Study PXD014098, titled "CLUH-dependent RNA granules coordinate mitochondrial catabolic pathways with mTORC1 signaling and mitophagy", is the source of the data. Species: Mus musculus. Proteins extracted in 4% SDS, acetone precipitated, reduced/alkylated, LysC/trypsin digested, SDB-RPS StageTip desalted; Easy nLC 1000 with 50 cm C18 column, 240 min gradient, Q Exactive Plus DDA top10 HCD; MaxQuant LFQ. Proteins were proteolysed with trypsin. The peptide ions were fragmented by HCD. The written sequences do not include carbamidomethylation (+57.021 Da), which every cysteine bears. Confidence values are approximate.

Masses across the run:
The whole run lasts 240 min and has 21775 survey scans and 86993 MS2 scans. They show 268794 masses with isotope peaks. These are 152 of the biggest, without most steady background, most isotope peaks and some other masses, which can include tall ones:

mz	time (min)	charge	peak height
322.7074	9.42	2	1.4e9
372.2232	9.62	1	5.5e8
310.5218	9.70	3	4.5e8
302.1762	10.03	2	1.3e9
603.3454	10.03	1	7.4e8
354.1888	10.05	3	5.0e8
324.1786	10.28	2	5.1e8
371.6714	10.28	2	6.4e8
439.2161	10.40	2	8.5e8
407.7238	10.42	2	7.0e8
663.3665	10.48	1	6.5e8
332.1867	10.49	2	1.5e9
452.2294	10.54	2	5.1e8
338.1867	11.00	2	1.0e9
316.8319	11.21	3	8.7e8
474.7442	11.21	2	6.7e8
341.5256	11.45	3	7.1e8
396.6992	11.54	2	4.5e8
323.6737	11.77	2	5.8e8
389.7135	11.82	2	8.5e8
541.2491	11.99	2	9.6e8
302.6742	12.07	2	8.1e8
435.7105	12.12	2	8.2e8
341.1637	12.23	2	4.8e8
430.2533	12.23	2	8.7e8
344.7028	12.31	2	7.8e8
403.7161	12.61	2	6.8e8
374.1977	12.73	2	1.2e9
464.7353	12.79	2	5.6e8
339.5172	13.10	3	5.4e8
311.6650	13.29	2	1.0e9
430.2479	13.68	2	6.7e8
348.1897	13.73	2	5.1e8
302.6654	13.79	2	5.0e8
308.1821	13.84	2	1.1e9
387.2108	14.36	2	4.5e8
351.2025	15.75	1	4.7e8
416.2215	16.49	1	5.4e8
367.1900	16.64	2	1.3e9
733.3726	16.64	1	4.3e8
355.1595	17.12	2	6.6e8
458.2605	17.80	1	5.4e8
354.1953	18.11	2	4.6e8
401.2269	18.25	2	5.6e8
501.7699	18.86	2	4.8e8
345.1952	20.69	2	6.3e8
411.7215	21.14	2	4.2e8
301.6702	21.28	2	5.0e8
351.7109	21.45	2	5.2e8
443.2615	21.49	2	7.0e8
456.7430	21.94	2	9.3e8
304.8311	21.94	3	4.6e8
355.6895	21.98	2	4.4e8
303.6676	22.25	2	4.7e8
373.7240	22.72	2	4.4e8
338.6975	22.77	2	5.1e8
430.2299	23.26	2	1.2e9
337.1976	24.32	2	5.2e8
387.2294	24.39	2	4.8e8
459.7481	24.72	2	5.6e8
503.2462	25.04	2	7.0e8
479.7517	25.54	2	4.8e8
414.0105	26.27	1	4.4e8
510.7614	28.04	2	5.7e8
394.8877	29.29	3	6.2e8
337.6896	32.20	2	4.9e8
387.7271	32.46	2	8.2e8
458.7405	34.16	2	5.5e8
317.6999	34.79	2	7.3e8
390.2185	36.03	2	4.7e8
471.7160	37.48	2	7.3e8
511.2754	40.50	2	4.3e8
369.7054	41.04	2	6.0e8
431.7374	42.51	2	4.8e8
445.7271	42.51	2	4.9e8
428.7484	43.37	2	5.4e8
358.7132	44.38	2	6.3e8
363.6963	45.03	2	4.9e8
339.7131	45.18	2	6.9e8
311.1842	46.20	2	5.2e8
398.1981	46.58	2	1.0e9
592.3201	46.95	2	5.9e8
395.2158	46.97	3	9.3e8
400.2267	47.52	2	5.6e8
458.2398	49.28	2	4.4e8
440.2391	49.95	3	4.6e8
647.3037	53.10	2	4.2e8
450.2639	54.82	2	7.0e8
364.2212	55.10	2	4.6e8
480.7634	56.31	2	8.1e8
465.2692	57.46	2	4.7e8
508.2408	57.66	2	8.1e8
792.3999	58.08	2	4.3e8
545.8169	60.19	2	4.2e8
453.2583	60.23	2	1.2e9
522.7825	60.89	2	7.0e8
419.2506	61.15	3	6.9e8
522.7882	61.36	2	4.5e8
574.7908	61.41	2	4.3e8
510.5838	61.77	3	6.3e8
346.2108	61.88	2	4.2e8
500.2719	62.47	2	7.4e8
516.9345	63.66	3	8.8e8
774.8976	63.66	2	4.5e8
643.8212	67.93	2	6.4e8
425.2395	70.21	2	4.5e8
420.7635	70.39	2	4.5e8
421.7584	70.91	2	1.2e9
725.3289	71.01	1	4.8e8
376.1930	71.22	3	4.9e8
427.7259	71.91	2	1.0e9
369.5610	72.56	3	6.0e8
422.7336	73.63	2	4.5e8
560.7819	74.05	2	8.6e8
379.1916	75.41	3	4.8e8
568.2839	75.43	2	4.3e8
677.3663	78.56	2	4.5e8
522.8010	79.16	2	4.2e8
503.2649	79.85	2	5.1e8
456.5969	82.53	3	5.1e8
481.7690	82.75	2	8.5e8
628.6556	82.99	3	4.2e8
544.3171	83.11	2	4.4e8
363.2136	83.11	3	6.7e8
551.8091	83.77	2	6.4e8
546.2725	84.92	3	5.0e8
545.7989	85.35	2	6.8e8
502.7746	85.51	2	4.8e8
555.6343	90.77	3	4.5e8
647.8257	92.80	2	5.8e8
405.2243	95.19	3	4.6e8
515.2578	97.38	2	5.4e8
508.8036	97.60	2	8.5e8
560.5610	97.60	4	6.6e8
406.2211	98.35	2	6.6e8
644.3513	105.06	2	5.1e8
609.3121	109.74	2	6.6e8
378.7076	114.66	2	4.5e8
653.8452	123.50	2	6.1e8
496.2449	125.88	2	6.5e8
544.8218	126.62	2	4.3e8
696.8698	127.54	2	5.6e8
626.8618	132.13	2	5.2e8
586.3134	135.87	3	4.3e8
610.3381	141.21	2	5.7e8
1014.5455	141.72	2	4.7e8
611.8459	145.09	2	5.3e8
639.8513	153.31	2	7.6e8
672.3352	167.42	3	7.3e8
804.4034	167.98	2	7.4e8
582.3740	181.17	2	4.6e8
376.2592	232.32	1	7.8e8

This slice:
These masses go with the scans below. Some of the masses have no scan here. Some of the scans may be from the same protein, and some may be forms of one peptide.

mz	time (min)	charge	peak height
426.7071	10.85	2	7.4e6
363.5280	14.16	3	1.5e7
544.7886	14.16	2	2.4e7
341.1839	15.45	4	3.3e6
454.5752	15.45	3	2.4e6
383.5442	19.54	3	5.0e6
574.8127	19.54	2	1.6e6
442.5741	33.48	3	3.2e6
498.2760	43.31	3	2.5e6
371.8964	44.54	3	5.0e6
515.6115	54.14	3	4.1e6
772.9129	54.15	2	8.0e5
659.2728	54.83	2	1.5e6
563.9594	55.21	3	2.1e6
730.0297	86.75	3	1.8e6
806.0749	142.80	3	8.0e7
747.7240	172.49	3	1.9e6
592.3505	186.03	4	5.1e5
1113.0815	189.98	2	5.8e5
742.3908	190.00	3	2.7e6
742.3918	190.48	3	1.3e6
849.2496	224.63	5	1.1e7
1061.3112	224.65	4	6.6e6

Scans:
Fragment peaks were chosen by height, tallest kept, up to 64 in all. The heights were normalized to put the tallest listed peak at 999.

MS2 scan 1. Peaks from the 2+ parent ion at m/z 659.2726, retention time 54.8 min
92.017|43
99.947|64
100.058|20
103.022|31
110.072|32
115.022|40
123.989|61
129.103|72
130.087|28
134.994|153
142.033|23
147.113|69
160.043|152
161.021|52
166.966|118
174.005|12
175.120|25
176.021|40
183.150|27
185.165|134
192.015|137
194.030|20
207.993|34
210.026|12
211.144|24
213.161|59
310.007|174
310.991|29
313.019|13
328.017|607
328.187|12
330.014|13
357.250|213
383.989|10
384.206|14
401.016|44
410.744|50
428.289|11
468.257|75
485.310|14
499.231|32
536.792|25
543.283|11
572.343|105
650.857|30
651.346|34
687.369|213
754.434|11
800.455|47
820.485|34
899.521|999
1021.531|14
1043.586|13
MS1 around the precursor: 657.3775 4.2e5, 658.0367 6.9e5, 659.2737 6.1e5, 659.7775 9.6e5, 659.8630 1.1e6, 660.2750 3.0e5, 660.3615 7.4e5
Best candidate: not identified

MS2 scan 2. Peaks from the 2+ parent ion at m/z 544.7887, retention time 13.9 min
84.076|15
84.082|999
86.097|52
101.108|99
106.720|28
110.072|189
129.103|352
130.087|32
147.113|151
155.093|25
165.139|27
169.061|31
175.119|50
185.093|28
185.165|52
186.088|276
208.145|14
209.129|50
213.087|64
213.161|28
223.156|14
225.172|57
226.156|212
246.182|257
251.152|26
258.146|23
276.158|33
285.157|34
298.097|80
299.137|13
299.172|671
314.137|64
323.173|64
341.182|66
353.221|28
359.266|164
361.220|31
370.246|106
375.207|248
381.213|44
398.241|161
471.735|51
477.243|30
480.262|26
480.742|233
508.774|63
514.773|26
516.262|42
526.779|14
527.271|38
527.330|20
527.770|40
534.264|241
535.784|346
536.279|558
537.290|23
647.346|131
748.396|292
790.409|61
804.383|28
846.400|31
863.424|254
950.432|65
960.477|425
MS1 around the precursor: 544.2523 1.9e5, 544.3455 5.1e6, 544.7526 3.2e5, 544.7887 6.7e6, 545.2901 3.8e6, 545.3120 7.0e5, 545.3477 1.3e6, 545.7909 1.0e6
Best candidate: KPDTLGSNTR
Probability correct: 0.99
Source protein: UDP-glucuronosyltransferase (Ugt2b1, Q8R084)
Matched peaks:
- 84.082: immonium K-NH3
- 86.097: immonium L/I
- 101.108: a1
- 175.119: y1
- 185.093: internal PD-CO
- 208.145: b2-H2O
- 209.129: b2-NH3
- 213.087: internal PD
- 226.156: b2
- 258.146: internal LGS
- 314.137: internal PDT
- 323.173: b3-H2O
- 341.182: b3
- 471.735: y9-H2O 2+
- 477.243: y4
- 480.742: y9 2+
- 534.264: y5
- 535.784: precursor-H2O 2+
- 536.279: precursor-NH3 2+
- 647.346: y6
- 748.396: y7
- 846.400: y8-NH3
- 863.424: y8
- 960.477: y9

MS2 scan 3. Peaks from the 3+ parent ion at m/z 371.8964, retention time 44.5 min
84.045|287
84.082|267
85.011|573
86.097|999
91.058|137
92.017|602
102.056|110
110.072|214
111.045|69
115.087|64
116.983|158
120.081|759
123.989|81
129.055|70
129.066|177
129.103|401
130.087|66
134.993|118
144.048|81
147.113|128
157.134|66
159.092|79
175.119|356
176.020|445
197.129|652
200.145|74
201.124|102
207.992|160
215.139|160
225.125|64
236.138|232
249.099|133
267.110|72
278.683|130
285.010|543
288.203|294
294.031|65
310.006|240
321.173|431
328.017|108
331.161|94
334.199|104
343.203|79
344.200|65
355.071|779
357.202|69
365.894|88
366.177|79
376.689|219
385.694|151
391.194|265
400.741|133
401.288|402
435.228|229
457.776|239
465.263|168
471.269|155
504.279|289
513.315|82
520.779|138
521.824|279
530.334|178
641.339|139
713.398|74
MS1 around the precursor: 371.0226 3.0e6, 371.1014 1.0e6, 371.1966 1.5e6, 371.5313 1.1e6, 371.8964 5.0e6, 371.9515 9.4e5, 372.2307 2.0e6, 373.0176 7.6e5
Best candidate: AKRDLEIIR
Probability correct: 0.99
Source protein: LYR motif-containing protein 4 (Lyrm4, Q8K215)
Matched peaks:
- 84.045: immonium E-H2O
- 84.082: immonium K-NH3
- 86.097: immonium L/I
- 102.056: immonium E
- 175.119: y1
- 236.138: b4 2+
- 288.203: y2
- 357.202: b6 2+
- 365.894: precursor-H2O 3+
- 401.288: y3
- 457.776: y7 2+
- 471.269: b4
- 513.315: y8-NH3 2+
- 521.824: y8 2+
- 530.334: y4
- 713.398: b6

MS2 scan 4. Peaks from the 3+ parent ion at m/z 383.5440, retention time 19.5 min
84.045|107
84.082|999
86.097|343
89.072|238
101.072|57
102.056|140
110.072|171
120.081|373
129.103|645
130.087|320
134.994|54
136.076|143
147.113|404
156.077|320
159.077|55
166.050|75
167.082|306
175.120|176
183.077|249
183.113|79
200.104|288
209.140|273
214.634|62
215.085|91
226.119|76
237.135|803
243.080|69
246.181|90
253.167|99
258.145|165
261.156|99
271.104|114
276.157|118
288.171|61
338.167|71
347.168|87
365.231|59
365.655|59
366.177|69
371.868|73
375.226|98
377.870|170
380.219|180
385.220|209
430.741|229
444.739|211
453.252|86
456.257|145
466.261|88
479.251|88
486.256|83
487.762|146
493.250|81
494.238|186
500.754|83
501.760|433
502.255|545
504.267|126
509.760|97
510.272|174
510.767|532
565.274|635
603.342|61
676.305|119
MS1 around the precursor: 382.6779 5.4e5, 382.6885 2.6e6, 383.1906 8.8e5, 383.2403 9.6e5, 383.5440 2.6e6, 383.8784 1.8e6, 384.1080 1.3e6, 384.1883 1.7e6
Best candidate: IRDAFRENK
Probability correct: 0.99
Source protein: LYR motif-containing protein 4 (Lyrm4, Q8K215)
Matched peaks:
- 84.045: immonium E-H2O
- 84.082: immonium K-NH3
- 86.097: immonium L/I
- 102.056: immonium E
- 120.081: immonium F
- 129.103: y1-H2O
- 130.087: y1-NH3
- 147.113: y1
- 253.167: b2-NH3
- 261.156: y2
- 377.870: precursor-NH3 3+
- 380.219: b6 2+
- 385.220: b3
- 444.739: b7 2+
- 456.257: b4
- 493.250: b8-NH3 2+
- 501.760: b8 2+
- 509.760: y8-NH3 2+

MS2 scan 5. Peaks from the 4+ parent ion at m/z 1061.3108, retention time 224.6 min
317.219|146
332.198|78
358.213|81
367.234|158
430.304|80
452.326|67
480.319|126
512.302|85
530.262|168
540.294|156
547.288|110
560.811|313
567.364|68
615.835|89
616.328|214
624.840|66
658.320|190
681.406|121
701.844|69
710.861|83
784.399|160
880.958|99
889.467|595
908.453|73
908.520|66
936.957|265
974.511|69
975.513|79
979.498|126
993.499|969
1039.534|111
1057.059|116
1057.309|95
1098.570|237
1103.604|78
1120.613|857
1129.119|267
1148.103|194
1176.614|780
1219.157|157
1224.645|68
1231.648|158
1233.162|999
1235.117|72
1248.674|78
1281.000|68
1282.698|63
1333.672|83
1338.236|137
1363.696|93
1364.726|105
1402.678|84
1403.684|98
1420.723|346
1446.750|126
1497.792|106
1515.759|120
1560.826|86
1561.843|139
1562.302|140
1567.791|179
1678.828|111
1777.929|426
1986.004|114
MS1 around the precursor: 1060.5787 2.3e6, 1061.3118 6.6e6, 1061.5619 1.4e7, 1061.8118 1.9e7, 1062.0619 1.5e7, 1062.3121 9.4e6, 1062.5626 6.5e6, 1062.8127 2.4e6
Best candidate: AFIAHGGTNGIYEAIYHGIPIVGIPLFGDQPDNINHIVAK
Probability correct: 0.99
Source protein: UDP-glucuronosyltransferase (Ugt2b1, Q8R084)
Matched peaks:
- 317.219: y3
- 332.198: b3
- 358.213: internal PLF
- 367.234: internal PIVG
- 430.304: y4
- 480.319: internal PIVGI
- 512.302: a5
- 530.262: internal PLFGD
- 540.294: b5
- 560.811: y10 2+
- 567.364: y5
- 615.835: y11-H2O 2+
- 616.328: y11-NH3 2+
- 624.840: y11 2+
- 658.320: internal PLFGDQ
- 681.406: y6
- 701.844: b14 2+
- 710.861: y13 2+
- 784.399: y14 2+
- 880.958: y16-NH3 2+
- 889.467: y16 2+
- 908.453: b17 2+
- 936.957: b18 2+
- 993.499: b19 2+
- 1039.534: b11
- 1057.059: precursor-NH3 4+
- 1057.309: precursor-NH3 4+ M+1
- 1098.570: b21 2+
- 1120.613: y10
- 1129.119: y21 2+
- 1148.103: b22 2+
- 1176.614: b23 2+
- 1224.645: b24-NH3 2+
- 1231.648: y11-NH3
- 1233.162: b24 2+
- 1248.674: y11
- 1282.698: y24 2+
- 1338.236: b26 2+
- 1363.696: y12
- 1402.678: b14
- 1403.684: y13-NH3
- 1420.723: y13
- 1497.792: b29 2+
- 1515.759: b15
- 1567.791: y14
- 1678.828: b16
- 1777.929: y16
- 1986.004: b19

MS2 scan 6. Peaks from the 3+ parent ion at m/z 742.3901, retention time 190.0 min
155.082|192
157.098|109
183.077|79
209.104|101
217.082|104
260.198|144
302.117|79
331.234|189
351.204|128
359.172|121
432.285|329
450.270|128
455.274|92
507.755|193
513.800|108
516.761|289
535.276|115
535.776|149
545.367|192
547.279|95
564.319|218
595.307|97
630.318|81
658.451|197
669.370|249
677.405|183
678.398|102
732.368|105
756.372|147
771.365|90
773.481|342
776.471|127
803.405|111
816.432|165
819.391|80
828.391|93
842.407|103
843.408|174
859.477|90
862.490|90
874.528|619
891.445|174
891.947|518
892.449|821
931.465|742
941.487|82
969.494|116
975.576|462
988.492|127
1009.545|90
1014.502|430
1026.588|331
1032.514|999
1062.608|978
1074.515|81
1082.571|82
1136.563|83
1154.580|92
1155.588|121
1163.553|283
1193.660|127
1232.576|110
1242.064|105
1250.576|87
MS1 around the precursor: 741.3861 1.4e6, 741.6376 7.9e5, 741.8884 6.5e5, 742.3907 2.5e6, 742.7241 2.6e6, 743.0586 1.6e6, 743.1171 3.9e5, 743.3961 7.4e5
Best candidate: GAAVRVDFDTMSTTDLLTALK
Probability correct: 0.99
Source protein: UDP-glucuronosyltransferase (Ugt2b1, Q8R084)
Matched peaks:
- 217.082: internal DT
- 260.198: y2
- 331.234: y3
- 432.285: y4
- 455.274: b5
- 507.755: b10-H2O 2+
- 516.761: b10 2+
- 545.367: y5
- 658.451: y6
- 669.370: b7
- 773.481: y7
- 816.432: b8
- 874.528: y8
- 931.465: b9
- 975.576: y9
- 1014.502: b10-H2O
- 1032.514: b10
- 1062.608: y10
- 1163.553: b11
- 1232.576: b12-H2O
- 1250.576: b12

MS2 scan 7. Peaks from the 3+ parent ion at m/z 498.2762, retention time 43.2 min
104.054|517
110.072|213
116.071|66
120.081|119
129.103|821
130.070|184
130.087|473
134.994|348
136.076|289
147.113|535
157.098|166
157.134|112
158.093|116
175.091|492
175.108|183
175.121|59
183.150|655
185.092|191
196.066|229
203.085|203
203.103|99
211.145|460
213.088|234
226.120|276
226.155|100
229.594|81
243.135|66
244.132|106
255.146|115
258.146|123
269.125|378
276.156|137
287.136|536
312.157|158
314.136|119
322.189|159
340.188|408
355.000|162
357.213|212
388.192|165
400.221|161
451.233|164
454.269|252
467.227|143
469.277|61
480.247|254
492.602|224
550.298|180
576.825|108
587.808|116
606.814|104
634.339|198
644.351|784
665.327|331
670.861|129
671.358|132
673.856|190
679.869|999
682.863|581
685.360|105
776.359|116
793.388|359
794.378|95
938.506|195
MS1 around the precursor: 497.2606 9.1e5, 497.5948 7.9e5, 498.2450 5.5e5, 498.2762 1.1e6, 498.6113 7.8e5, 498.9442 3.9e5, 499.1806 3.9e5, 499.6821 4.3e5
Compared with scan 2, this peptide measures about 404.24 Da heavier. Shared peaks include scan 2's b2. Shifted by that mass, divided by the ion's charge: that scan's y5 to 938.506 (y8 here), y9 2+ to 682.863 (y12 2+ here).
Best candidate: KPDTLGSNTRLYK
Probability correct: 0.90
Source protein: UDP-glucuronosyltransferase (Ugt2b1, Q8R084)
Matched peaks:
- 129.103: y1-H2O
- 130.087: y1-NH3
- 136.076: immonium Y
- 147.113: y1
- 226.155: b2
- 492.602: precursor-NH3 3+
- 576.825: y10 2+
- 634.339: y11 2+
- 673.856: b12 2+
- 682.863: y12 2+
- 938.506: y8

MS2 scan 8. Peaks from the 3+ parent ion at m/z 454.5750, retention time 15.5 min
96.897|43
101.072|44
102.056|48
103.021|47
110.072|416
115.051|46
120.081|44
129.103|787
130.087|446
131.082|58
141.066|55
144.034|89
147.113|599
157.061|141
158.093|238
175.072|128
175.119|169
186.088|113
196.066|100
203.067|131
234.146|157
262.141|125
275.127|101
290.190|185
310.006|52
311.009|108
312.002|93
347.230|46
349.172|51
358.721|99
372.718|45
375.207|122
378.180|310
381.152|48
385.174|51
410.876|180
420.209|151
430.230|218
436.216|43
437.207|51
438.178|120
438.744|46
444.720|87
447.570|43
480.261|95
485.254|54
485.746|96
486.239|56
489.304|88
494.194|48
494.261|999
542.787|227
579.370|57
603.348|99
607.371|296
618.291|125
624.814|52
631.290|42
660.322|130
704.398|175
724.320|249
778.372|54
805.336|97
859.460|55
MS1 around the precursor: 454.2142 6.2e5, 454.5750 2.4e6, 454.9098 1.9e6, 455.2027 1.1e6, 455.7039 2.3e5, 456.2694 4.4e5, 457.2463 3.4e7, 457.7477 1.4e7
Best candidate: LSRIHHDQPMK
Probability correct: 0.99
Source protein: UDP-glucuronosyltransferase (Ugt2b1, Q8R084)
Matched peaks:
- 101.072: immonium Q
- 110.072: immonium H
- 129.103: y1-H2O
- 130.087: y1-NH3
- 147.113: y1
- 275.127: internal HH
- 372.718: b6 2+
- 375.207: y3
- 378.180: y6 2+
- 381.152: internal HDQ
- 430.230: b7 2+
- 485.254: b8-H2O 2+
- 485.746: b8-NH3 2+
- 486.239: y4-NH3
- 494.261: b8 2+
- 542.787: b9 2+
- 607.371: b5
- 618.291: y5
- 624.814: y10 2+
- 859.460: b7

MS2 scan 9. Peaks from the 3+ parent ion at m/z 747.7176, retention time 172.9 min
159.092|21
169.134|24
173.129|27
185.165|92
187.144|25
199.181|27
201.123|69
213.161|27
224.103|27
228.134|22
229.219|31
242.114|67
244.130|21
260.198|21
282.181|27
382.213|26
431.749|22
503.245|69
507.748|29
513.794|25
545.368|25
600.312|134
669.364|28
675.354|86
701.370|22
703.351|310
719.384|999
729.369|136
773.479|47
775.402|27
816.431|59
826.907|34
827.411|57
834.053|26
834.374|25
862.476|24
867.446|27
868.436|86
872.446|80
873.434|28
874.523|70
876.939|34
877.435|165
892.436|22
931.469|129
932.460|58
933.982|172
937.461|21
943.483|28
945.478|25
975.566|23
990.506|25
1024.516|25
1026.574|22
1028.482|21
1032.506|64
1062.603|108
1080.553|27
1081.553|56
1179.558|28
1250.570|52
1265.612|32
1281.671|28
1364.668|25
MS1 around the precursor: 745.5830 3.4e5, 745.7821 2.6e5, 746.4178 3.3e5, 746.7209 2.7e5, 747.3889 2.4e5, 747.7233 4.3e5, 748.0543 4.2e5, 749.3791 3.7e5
Compared with scan 6, this peptide measures about 15.98 Da heavier. Shared peaks include scan 6's b9, b10, y2, y5, y7, y8, y9 and y10. Shifted by that mass: scan 6's b11 to 1179.558.
Best candidate: GAAVRVDFDTM(+15.99)STTDLLTALK
Probability correct: 0.90
Source protein: UDP-glucuronosyltransferase (Ugt2b1, Q8R084)
Matched peaks:
- 260.198: y2
- 507.748: b10-H2O 2+
- 545.368: y5
- 669.364: b7
- 773.479: y7
- 816.431: b8
- 874.523: y8
- 931.469: b9
- 975.566: y9
- 1032.506: b10
- 1062.603: y10
- 1179.558: b11

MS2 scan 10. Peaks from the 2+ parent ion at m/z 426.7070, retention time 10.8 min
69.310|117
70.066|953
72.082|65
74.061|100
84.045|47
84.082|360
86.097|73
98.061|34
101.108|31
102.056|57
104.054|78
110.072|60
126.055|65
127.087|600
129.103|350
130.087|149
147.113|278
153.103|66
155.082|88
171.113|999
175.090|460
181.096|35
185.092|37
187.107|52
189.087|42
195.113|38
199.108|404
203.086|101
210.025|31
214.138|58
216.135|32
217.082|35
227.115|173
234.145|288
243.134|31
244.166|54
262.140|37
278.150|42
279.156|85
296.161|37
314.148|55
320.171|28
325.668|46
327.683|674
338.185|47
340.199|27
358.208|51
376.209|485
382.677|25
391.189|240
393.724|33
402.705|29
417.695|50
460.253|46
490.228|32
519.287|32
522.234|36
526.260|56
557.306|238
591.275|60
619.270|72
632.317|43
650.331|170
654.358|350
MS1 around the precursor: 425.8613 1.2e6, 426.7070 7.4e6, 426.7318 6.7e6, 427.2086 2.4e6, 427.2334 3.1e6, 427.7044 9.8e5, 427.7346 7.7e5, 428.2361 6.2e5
Best candidate: AMMRESK
Probability correct: 0.99
Source protein: LYR motif-containing protein 4 (Lyrm4, Q8K215)
Matched peaks:
- 84.045: immonium E-H2O
- 84.082: immonium K-NH3
- 101.108: immonium K
- 102.056: immonium E
- 104.054: immonium M
- 129.103: y1-H2O
- 130.087: y1-NH3
- 147.113: y1
- 175.090: a2
- 203.086: b2
- 216.135: y2-H2O
- 234.145: y2
- 325.668: y5 2+
- 382.677: y6-NH3 2+
- 391.189: y6 2+
- 490.228: b4
- 519.287: y4
- 591.275: a5
- 619.270: b5
- 632.317: y5-H2O
- 650.331: y5
Apparently also in the isolation window: TPPPGQAGK (2+), giving b2 199.108, b3 296.161, y5 460.253, y6 557.306, y7 654.358

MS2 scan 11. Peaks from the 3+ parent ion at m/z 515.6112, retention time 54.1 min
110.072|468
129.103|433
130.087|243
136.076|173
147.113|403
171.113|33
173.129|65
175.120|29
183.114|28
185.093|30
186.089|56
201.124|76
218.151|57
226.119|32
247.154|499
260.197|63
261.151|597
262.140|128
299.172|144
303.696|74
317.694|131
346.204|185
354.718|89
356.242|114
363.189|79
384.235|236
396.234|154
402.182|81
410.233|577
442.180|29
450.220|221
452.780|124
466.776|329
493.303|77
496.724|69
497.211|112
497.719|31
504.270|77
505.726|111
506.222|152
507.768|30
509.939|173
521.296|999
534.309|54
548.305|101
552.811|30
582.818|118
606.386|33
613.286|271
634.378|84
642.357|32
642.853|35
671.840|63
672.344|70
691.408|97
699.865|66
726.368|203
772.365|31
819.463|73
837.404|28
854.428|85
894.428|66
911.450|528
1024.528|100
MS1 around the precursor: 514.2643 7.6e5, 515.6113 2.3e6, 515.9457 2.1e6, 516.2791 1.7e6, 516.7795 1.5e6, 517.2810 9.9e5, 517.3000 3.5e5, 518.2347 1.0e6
Best candidate: RQVHIGQLYSTDK
Probability correct: 0.99
Source protein: LYR motif-containing protein 4 (Lyrm4, Q8K215)
Matched peaks:
- 110.072: immonium H
- 129.103: y1-H2O
- 130.087: y1-NH3
- 136.076: immonium Y
- 147.113: y1
- 171.113: internal IG
- 186.089: internal GQ
- 261.151: b4 2+
- 262.140: y2
- 299.172: internal IGQ
- 317.694: b5 2+
- 346.204: b6 2+
- 356.242: a3
- 363.189: y3
- 384.235: b3
- 410.233: b7 2+
- 450.220: y4
- 466.776: b8 2+
- 493.303: a4
- 504.270: b4-NH3
- 509.939: precursor-NH3 3+
- 521.296: b4
- 548.305: b9 2+
- 582.818: b10-H2O 2+
- 606.386: a5
- 613.286: y5
- 634.378: b5
- 691.408: b6
- 699.865: b12 2+
- 726.368: y6
- 819.463: b7
- 837.404: y7-NH3
- 854.428: y7
- 894.428: y8-NH3
- 911.450: y8
- 1024.528: y9

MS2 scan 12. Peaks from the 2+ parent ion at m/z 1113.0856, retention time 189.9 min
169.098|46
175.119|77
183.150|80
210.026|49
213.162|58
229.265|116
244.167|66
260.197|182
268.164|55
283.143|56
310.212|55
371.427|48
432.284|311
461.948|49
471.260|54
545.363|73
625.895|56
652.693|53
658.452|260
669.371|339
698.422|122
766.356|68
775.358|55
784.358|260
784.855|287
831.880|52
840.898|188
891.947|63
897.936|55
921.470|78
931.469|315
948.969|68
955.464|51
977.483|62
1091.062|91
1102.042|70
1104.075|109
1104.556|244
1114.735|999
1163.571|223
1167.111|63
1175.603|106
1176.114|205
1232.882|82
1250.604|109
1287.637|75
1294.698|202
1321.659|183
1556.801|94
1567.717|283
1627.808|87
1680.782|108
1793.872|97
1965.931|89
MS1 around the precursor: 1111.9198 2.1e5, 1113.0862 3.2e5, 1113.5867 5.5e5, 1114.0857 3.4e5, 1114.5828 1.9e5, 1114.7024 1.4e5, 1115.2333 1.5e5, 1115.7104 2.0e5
The same neutral mass as scan 6, in a different charge state and at about the same time. The peaks in common include that scan's b7, b9, b11, b12, y2, y4, y5 and y6.
Best candidate: GAAVRVDFDTMSTTDLLTALK
Probability correct: 0.90
Source protein: UDP-glucuronosyltransferase (Ugt2b1, Q8R084)
Matched peaks:
- 260.197: y2
- 432.284: y4
- 545.363: y5
- 658.452: y6
- 669.371: b7
- 775.358: b15-H2O 2+
- 784.358: b15 2+
- 784.855: b15 2+ M+1
- 831.880: b16-H2O 2+
- 840.898: b16 2+
- 931.469: b9
- 955.464: y17-NH3 2+
- 1104.075: precursor-H2O 2+
- 1104.556: precursor-NH3 2+
- 1163.571: b11
- 1250.604: b12
- 1294.698: y12
- 1556.801: y14
- 1567.717: b15
- 1680.782: b16
- 1793.872: b17
- 1965.931: b19

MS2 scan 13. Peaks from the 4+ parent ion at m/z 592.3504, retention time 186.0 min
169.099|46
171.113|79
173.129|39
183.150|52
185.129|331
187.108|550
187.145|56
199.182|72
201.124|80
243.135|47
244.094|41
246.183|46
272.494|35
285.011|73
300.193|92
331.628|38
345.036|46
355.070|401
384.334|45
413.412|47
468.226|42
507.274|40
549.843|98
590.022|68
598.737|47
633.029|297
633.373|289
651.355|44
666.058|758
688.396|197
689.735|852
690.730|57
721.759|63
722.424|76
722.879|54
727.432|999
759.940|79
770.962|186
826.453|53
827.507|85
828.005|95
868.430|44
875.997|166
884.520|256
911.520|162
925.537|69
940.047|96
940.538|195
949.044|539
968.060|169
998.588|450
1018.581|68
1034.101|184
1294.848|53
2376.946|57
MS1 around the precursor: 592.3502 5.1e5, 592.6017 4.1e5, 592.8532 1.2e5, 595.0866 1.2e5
Best candidate: SVLAVENLLTLDRLRQEVAVK
Probability correct: 0.99
Source protein: Kinesin family member 13B (Kif13b, A0A286YCV9)
Matched peaks:
- 169.099: b2-H2O
- 171.113: internal AV
- 185.129: internal LA
- 187.108: b2
- 244.094: internal EN
- 246.183: y2
- 300.193: b3
- 549.843: y9 2+
- 590.022: y15 3+
- 633.029: y16 3+
- 666.058: y17 3+
- 689.735: y18 3+
- 727.432: y19 3+
- 770.962: y13 2+
- 826.453: b8
- 827.507: y14 2+
- 828.005: y14 2+ M+1
- 875.997: y15-NH3 2+
- 884.520: y15 2+
- 911.520: b16 2+
- 925.537: y8-NH3
- 940.047: y16-H2O 2+
- 940.538: y16-NH3 2+
- 949.044: y16 2+
- 998.588: y17 2+
- 1034.101: y18 2+

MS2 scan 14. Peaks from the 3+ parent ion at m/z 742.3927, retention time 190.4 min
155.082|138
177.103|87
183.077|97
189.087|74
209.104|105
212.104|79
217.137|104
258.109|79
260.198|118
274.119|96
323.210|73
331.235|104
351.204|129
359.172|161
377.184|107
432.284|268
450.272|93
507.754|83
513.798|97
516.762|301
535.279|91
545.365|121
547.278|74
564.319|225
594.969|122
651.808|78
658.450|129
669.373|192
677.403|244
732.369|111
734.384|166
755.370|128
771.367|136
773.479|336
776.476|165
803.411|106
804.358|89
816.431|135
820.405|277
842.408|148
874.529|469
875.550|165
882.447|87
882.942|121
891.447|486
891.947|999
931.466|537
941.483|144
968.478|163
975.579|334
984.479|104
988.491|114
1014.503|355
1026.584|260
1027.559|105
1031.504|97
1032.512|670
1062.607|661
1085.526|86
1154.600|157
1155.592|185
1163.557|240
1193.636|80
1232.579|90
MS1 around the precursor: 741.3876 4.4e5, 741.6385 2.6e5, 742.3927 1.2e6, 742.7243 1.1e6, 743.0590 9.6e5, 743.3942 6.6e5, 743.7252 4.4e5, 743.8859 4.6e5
The same neutral mass as scan 12, at another charge. Recurring here: that scan's b7, b9, b11, y2, y4, y5 and y6.
Best candidate: GAAVRVDFDTMSTTDLLTALK
Probability correct: 0.90
Source protein: UDP-glucuronosyltransferase (Ugt2b1, Q8R084)
Matched peaks:
- 189.087: internal ST
- 260.198: y2
- 331.235: y3
- 432.284: y4
- 507.754: b10-H2O 2+
- 516.762: b10 2+
- 545.365: y5
- 658.450: y6
- 669.373: b7
- 773.479: y7
- 816.431: b8
- 874.529: y8
- 931.466: b9
- 975.579: y9
- 1014.503: b10-H2O
- 1031.504: b20-NH3 2+
- 1032.512: b10
- 1062.607: y10
- 1163.557: b11
- 1193.636: y11
- 1232.579: b12-H2O

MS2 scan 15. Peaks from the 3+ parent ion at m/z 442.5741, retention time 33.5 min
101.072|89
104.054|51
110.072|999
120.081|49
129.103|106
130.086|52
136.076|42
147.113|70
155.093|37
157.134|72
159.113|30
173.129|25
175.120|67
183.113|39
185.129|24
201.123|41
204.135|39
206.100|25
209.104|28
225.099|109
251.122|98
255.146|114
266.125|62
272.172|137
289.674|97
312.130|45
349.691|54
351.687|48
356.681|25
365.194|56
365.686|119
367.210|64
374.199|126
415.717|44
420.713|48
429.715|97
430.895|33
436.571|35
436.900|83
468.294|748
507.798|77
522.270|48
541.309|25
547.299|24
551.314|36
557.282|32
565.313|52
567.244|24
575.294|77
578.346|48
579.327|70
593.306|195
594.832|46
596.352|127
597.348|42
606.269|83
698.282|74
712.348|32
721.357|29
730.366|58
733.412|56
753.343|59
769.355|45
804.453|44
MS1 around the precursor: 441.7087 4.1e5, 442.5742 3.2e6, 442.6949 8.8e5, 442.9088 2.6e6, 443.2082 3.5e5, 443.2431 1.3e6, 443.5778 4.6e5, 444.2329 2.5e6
Best candidate: HSSPLAHQPVPR
Probability correct: 0.99
Source protein: Kinesin family member 13B (Kif13b, A0A286YCV9)
Matched peaks:
- 101.072: immonium Q
- 110.072: immonium H
- 157.134: internal LA-CO
- 175.120: y1
- 185.129: internal LA
- 209.104: internal AH
- 225.099: b2
- 255.146: y2-NH3
- 266.125: internal HQ
- 272.172: y2
- 312.130: b3
- 356.681: b7-H2O 2+
- 365.686: b7 2+
- 367.210: y6 2+
- 420.713: b8-H2O 2+
- 429.715: b8 2+
- 436.571: precursor-H2O 3+
- 436.900: precursor-NH3 3+
- 468.294: y4
- 507.798: y9 2+
- 522.270: b5
- 547.299: internal PLAHQ
- 551.314: y10 2+
- 565.313: a6
- 575.294: b6-H2O
- 579.327: y5-NH3
- 593.306: b6
- 594.832: y11 2+
- 596.352: y5
- 712.348: b7-H2O
- 730.366: b7
- 733.412: y6
- 804.453: y7

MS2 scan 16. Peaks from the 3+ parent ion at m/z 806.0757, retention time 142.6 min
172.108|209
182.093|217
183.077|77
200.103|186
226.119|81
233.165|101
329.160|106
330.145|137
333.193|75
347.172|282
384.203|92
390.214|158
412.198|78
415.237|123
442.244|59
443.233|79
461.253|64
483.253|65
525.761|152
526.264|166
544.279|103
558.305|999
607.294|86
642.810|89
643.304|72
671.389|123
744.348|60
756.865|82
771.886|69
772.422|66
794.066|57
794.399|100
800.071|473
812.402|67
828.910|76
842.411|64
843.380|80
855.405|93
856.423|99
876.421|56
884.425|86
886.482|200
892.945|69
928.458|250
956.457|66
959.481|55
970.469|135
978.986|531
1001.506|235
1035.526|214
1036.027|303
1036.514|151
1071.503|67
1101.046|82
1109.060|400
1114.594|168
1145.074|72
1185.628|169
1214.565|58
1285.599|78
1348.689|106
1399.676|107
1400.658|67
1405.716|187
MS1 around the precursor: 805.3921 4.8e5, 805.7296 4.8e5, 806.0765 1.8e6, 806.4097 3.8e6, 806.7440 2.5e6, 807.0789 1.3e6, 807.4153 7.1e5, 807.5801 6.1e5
Best candidate: unassigned

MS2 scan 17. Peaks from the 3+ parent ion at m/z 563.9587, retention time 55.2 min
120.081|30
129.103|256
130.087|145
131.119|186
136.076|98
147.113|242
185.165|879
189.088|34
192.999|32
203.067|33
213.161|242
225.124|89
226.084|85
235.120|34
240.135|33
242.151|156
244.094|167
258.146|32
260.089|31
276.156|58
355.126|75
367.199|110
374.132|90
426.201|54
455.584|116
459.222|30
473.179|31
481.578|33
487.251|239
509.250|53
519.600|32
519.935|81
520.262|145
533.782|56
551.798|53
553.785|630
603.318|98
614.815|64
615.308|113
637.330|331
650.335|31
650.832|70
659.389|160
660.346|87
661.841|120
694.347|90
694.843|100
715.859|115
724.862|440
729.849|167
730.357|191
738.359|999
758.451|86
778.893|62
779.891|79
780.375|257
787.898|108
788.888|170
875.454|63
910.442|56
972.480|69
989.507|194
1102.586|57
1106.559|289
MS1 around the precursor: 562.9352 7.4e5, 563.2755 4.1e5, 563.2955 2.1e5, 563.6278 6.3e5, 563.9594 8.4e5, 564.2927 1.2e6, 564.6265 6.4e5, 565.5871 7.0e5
Best candidate: IQENVPVGTRNDGYK
Probability correct: 0.99
Source protein: Desmocollin-2 (Dsc2, P55292)
Matched peaks:
- 129.103: y1-H2O
- 130.087: y1-NH3
- 136.076: immonium Y
- 147.113: y1
- 225.124: b2-NH3
- 240.135: internal VGT-H2O
- 242.151: b2
- 258.146: internal VGT
- 367.199: y3
- 553.785: y10 2+
- 603.318: y11 2+
- 660.346: y12 2+
- 715.859: y13-H2O 2+
- 724.862: y13 2+
- 779.891: y14-H2O 2+
- 780.375: y14-NH3 2+
- 788.888: y14 2+
- 910.442: y8
- 1106.559: y10

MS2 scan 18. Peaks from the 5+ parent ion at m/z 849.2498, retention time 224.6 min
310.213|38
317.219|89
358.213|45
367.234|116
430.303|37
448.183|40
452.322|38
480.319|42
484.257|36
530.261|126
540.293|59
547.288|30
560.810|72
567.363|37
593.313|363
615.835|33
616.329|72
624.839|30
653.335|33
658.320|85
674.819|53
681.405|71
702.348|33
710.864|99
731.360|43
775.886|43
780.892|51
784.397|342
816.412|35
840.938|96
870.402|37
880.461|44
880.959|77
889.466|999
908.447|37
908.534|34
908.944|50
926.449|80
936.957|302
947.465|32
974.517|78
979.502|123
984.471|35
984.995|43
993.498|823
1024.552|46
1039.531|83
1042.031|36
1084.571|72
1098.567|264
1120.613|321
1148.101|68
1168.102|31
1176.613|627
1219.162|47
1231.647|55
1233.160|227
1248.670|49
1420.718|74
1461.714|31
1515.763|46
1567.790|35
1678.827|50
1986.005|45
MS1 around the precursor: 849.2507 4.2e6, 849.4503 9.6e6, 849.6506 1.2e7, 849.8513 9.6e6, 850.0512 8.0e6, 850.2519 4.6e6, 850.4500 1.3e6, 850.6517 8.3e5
Same neutral mass as scan 5, at another charge and at about the same time. Recurring here: scan 5's y10 2+, y11, y11 2+, y13, y13 2+, y14, y14 2+ and y16 2+.
Best candidate: AFIAHGGTNGIYEAIYHGIPIVGIPLFGDQPDNINHIVAK
Probability correct: 0.99
Source protein: UDP-glucuronosyltransferase (Ugt2b1, Q8R084)
Matched peaks:
- 310.213: internal PIV
- 317.219: y3
- 358.213: internal PLF
- 367.234: internal PIVG
- 430.303: y4
- 448.183: internal FGDQ
- 480.319: internal PIVGI
- 530.261: internal PLFGD
- 540.293: b5
- 560.810: y10 2+
- 567.363: y5
- 593.313: y16 3+
- 615.835: y11-H2O 2+
- 616.329: y11-NH3 2+
- 624.839: y11 2+
- 658.320: internal PLFGDQ
- 681.405: y6
- 702.348: y13-NH3 2+
- 710.864: y13 2+
- 775.886: y14-NH3 2+
- 784.397: y14 2+
- 840.938: y15 2+
- 880.461: y16-H2O 2+
- 880.959: y16-NH3 2+
- 889.466: y16 2+
- 908.447: b17 2+
- 908.534: y8
- 908.944: b17 2+ M+1
- 926.449: b10
- 936.957: b18 2+
- 974.517: y18 2+
- 993.498: b19 2+
- 1039.531: b11
- 1042.031: b20 2+
- 1098.567: b21 2+
- 1120.613: y10
- 1148.101: b22 2+
- 1168.102: b23-NH3 2+
- 1176.613: b23 2+
- 1231.647: y11-NH3
- 1233.160: b24 2+
- 1248.670: y11
- 1420.718: y13
- 1515.763: b15
- 1567.790: y14
- 1678.827: b16
- 1986.005: b19

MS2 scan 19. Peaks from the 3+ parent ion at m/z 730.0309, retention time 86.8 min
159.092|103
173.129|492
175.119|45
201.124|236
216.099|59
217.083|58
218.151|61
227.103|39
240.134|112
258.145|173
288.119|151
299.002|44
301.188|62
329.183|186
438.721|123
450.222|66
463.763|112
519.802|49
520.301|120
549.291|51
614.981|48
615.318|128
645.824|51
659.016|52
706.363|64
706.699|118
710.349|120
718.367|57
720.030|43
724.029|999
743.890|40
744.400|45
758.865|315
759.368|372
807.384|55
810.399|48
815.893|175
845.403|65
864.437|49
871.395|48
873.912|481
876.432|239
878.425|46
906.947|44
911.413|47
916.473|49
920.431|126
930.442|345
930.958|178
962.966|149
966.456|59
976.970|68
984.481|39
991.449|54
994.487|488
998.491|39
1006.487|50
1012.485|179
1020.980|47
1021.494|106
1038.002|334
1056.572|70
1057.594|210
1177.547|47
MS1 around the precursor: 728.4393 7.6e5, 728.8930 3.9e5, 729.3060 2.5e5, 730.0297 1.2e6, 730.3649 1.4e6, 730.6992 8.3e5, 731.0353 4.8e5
Best candidate: LSGAIGERIAGGDDPTEVSSEK
Probability correct: 0.99
Source protein: Kinesin family member 13B (Kif13b, A0A286YCV9)
Matched peaks:
- 173.129: a2
- 201.124: b2
- 216.099: internal SGA
- 217.083: internal SE
- 240.134: b3-H2O
- 258.145: b3
- 301.188: a4
- 329.183: b4
- 438.721: y8 2+
- 450.222: y4
- 549.291: y5
- 724.029: precursor-H2O 3+
- 845.403: y16 2+
- 873.912: y17 2+
- 876.432: y8
- 994.487: y20 2+
- 1012.485: b21-H2O 2+
- 1021.494: b21 2+
- 1038.002: y21 2+

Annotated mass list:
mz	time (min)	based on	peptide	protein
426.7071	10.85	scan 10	AMMRESK	Lyrm4
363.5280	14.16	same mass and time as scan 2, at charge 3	KPDTLGSNTR	Ugt2b1
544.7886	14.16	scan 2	KPDTLGSNTR	Ugt2b1
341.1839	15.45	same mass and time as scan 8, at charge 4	LSRIHHDQPMK	Ugt2b1
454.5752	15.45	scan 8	LSRIHHDQPMK	Ugt2b1
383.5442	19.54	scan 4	IRDAFRENK	Lyrm4
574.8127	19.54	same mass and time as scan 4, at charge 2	IRDAFRENK	Lyrm4
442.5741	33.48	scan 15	HSSPLAHQPVPR	Kif13b
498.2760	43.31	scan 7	KPDTLGSNTRLYK	Ugt2b1
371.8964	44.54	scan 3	AKRDLEIIR	Lyrm4
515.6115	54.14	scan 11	RQVHIGQLYSTDK	Lyrm4
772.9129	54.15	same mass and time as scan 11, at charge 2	RQVHIGQLYSTDK	Lyrm4
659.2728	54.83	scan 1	unassigned	-
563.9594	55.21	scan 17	IQENVPVGTRNDGYK	Dsc2
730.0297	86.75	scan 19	LSGAIGERIAGGDDPTEVSSEK	Kif13b
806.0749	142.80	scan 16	unassigned	-
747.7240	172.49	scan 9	GAAVRVDFDTM(+15.99)STTDLLTALK	Ugt2b1
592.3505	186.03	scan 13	SVLAVENLLTLDRLRQEVAVK	Kif13b
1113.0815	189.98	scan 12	GAAVRVDFDTMSTTDLLTALK	Ugt2b1
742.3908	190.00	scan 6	GAAVRVDFDTMSTTDLLTALK	Ugt2b1
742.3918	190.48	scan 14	GAAVRVDFDTMSTTDLLTALK	Ugt2b1
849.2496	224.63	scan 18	AFIAHGGTNGIYEAIYHGIPIVGIPLFGDQPDNINHIVAK	Ugt2b1
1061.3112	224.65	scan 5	AFIAHGGTNGIYEAIYHGIPIVGIPLFGDQPDNINHIVAK	Ugt2b1

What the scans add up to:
- Scans 2, 5, 6, 7, 8, 9, 12, 14 and 18: 5 peptides of UDP-glucuronosyltransferase (Ugt2b1, Q8R084). These scans cover residues 344-356, 371-431 and 446-456 of its 529 residues.
- Scans 3, 4, 10 and 11: 4 peptides of LYR motif-containing protein 4 (Lyrm4, Q8K215). These scans cover residues 15-21, 36-44 and 59-80 of its 91 residues.
- Scans 13, 15 and 19: 3 peptides of Kinesin family member 13B (Kif13b, A0A286YCV9). These scans cover residues 840-861, 1345-1365 and 1479-1490 of its 1847 residues.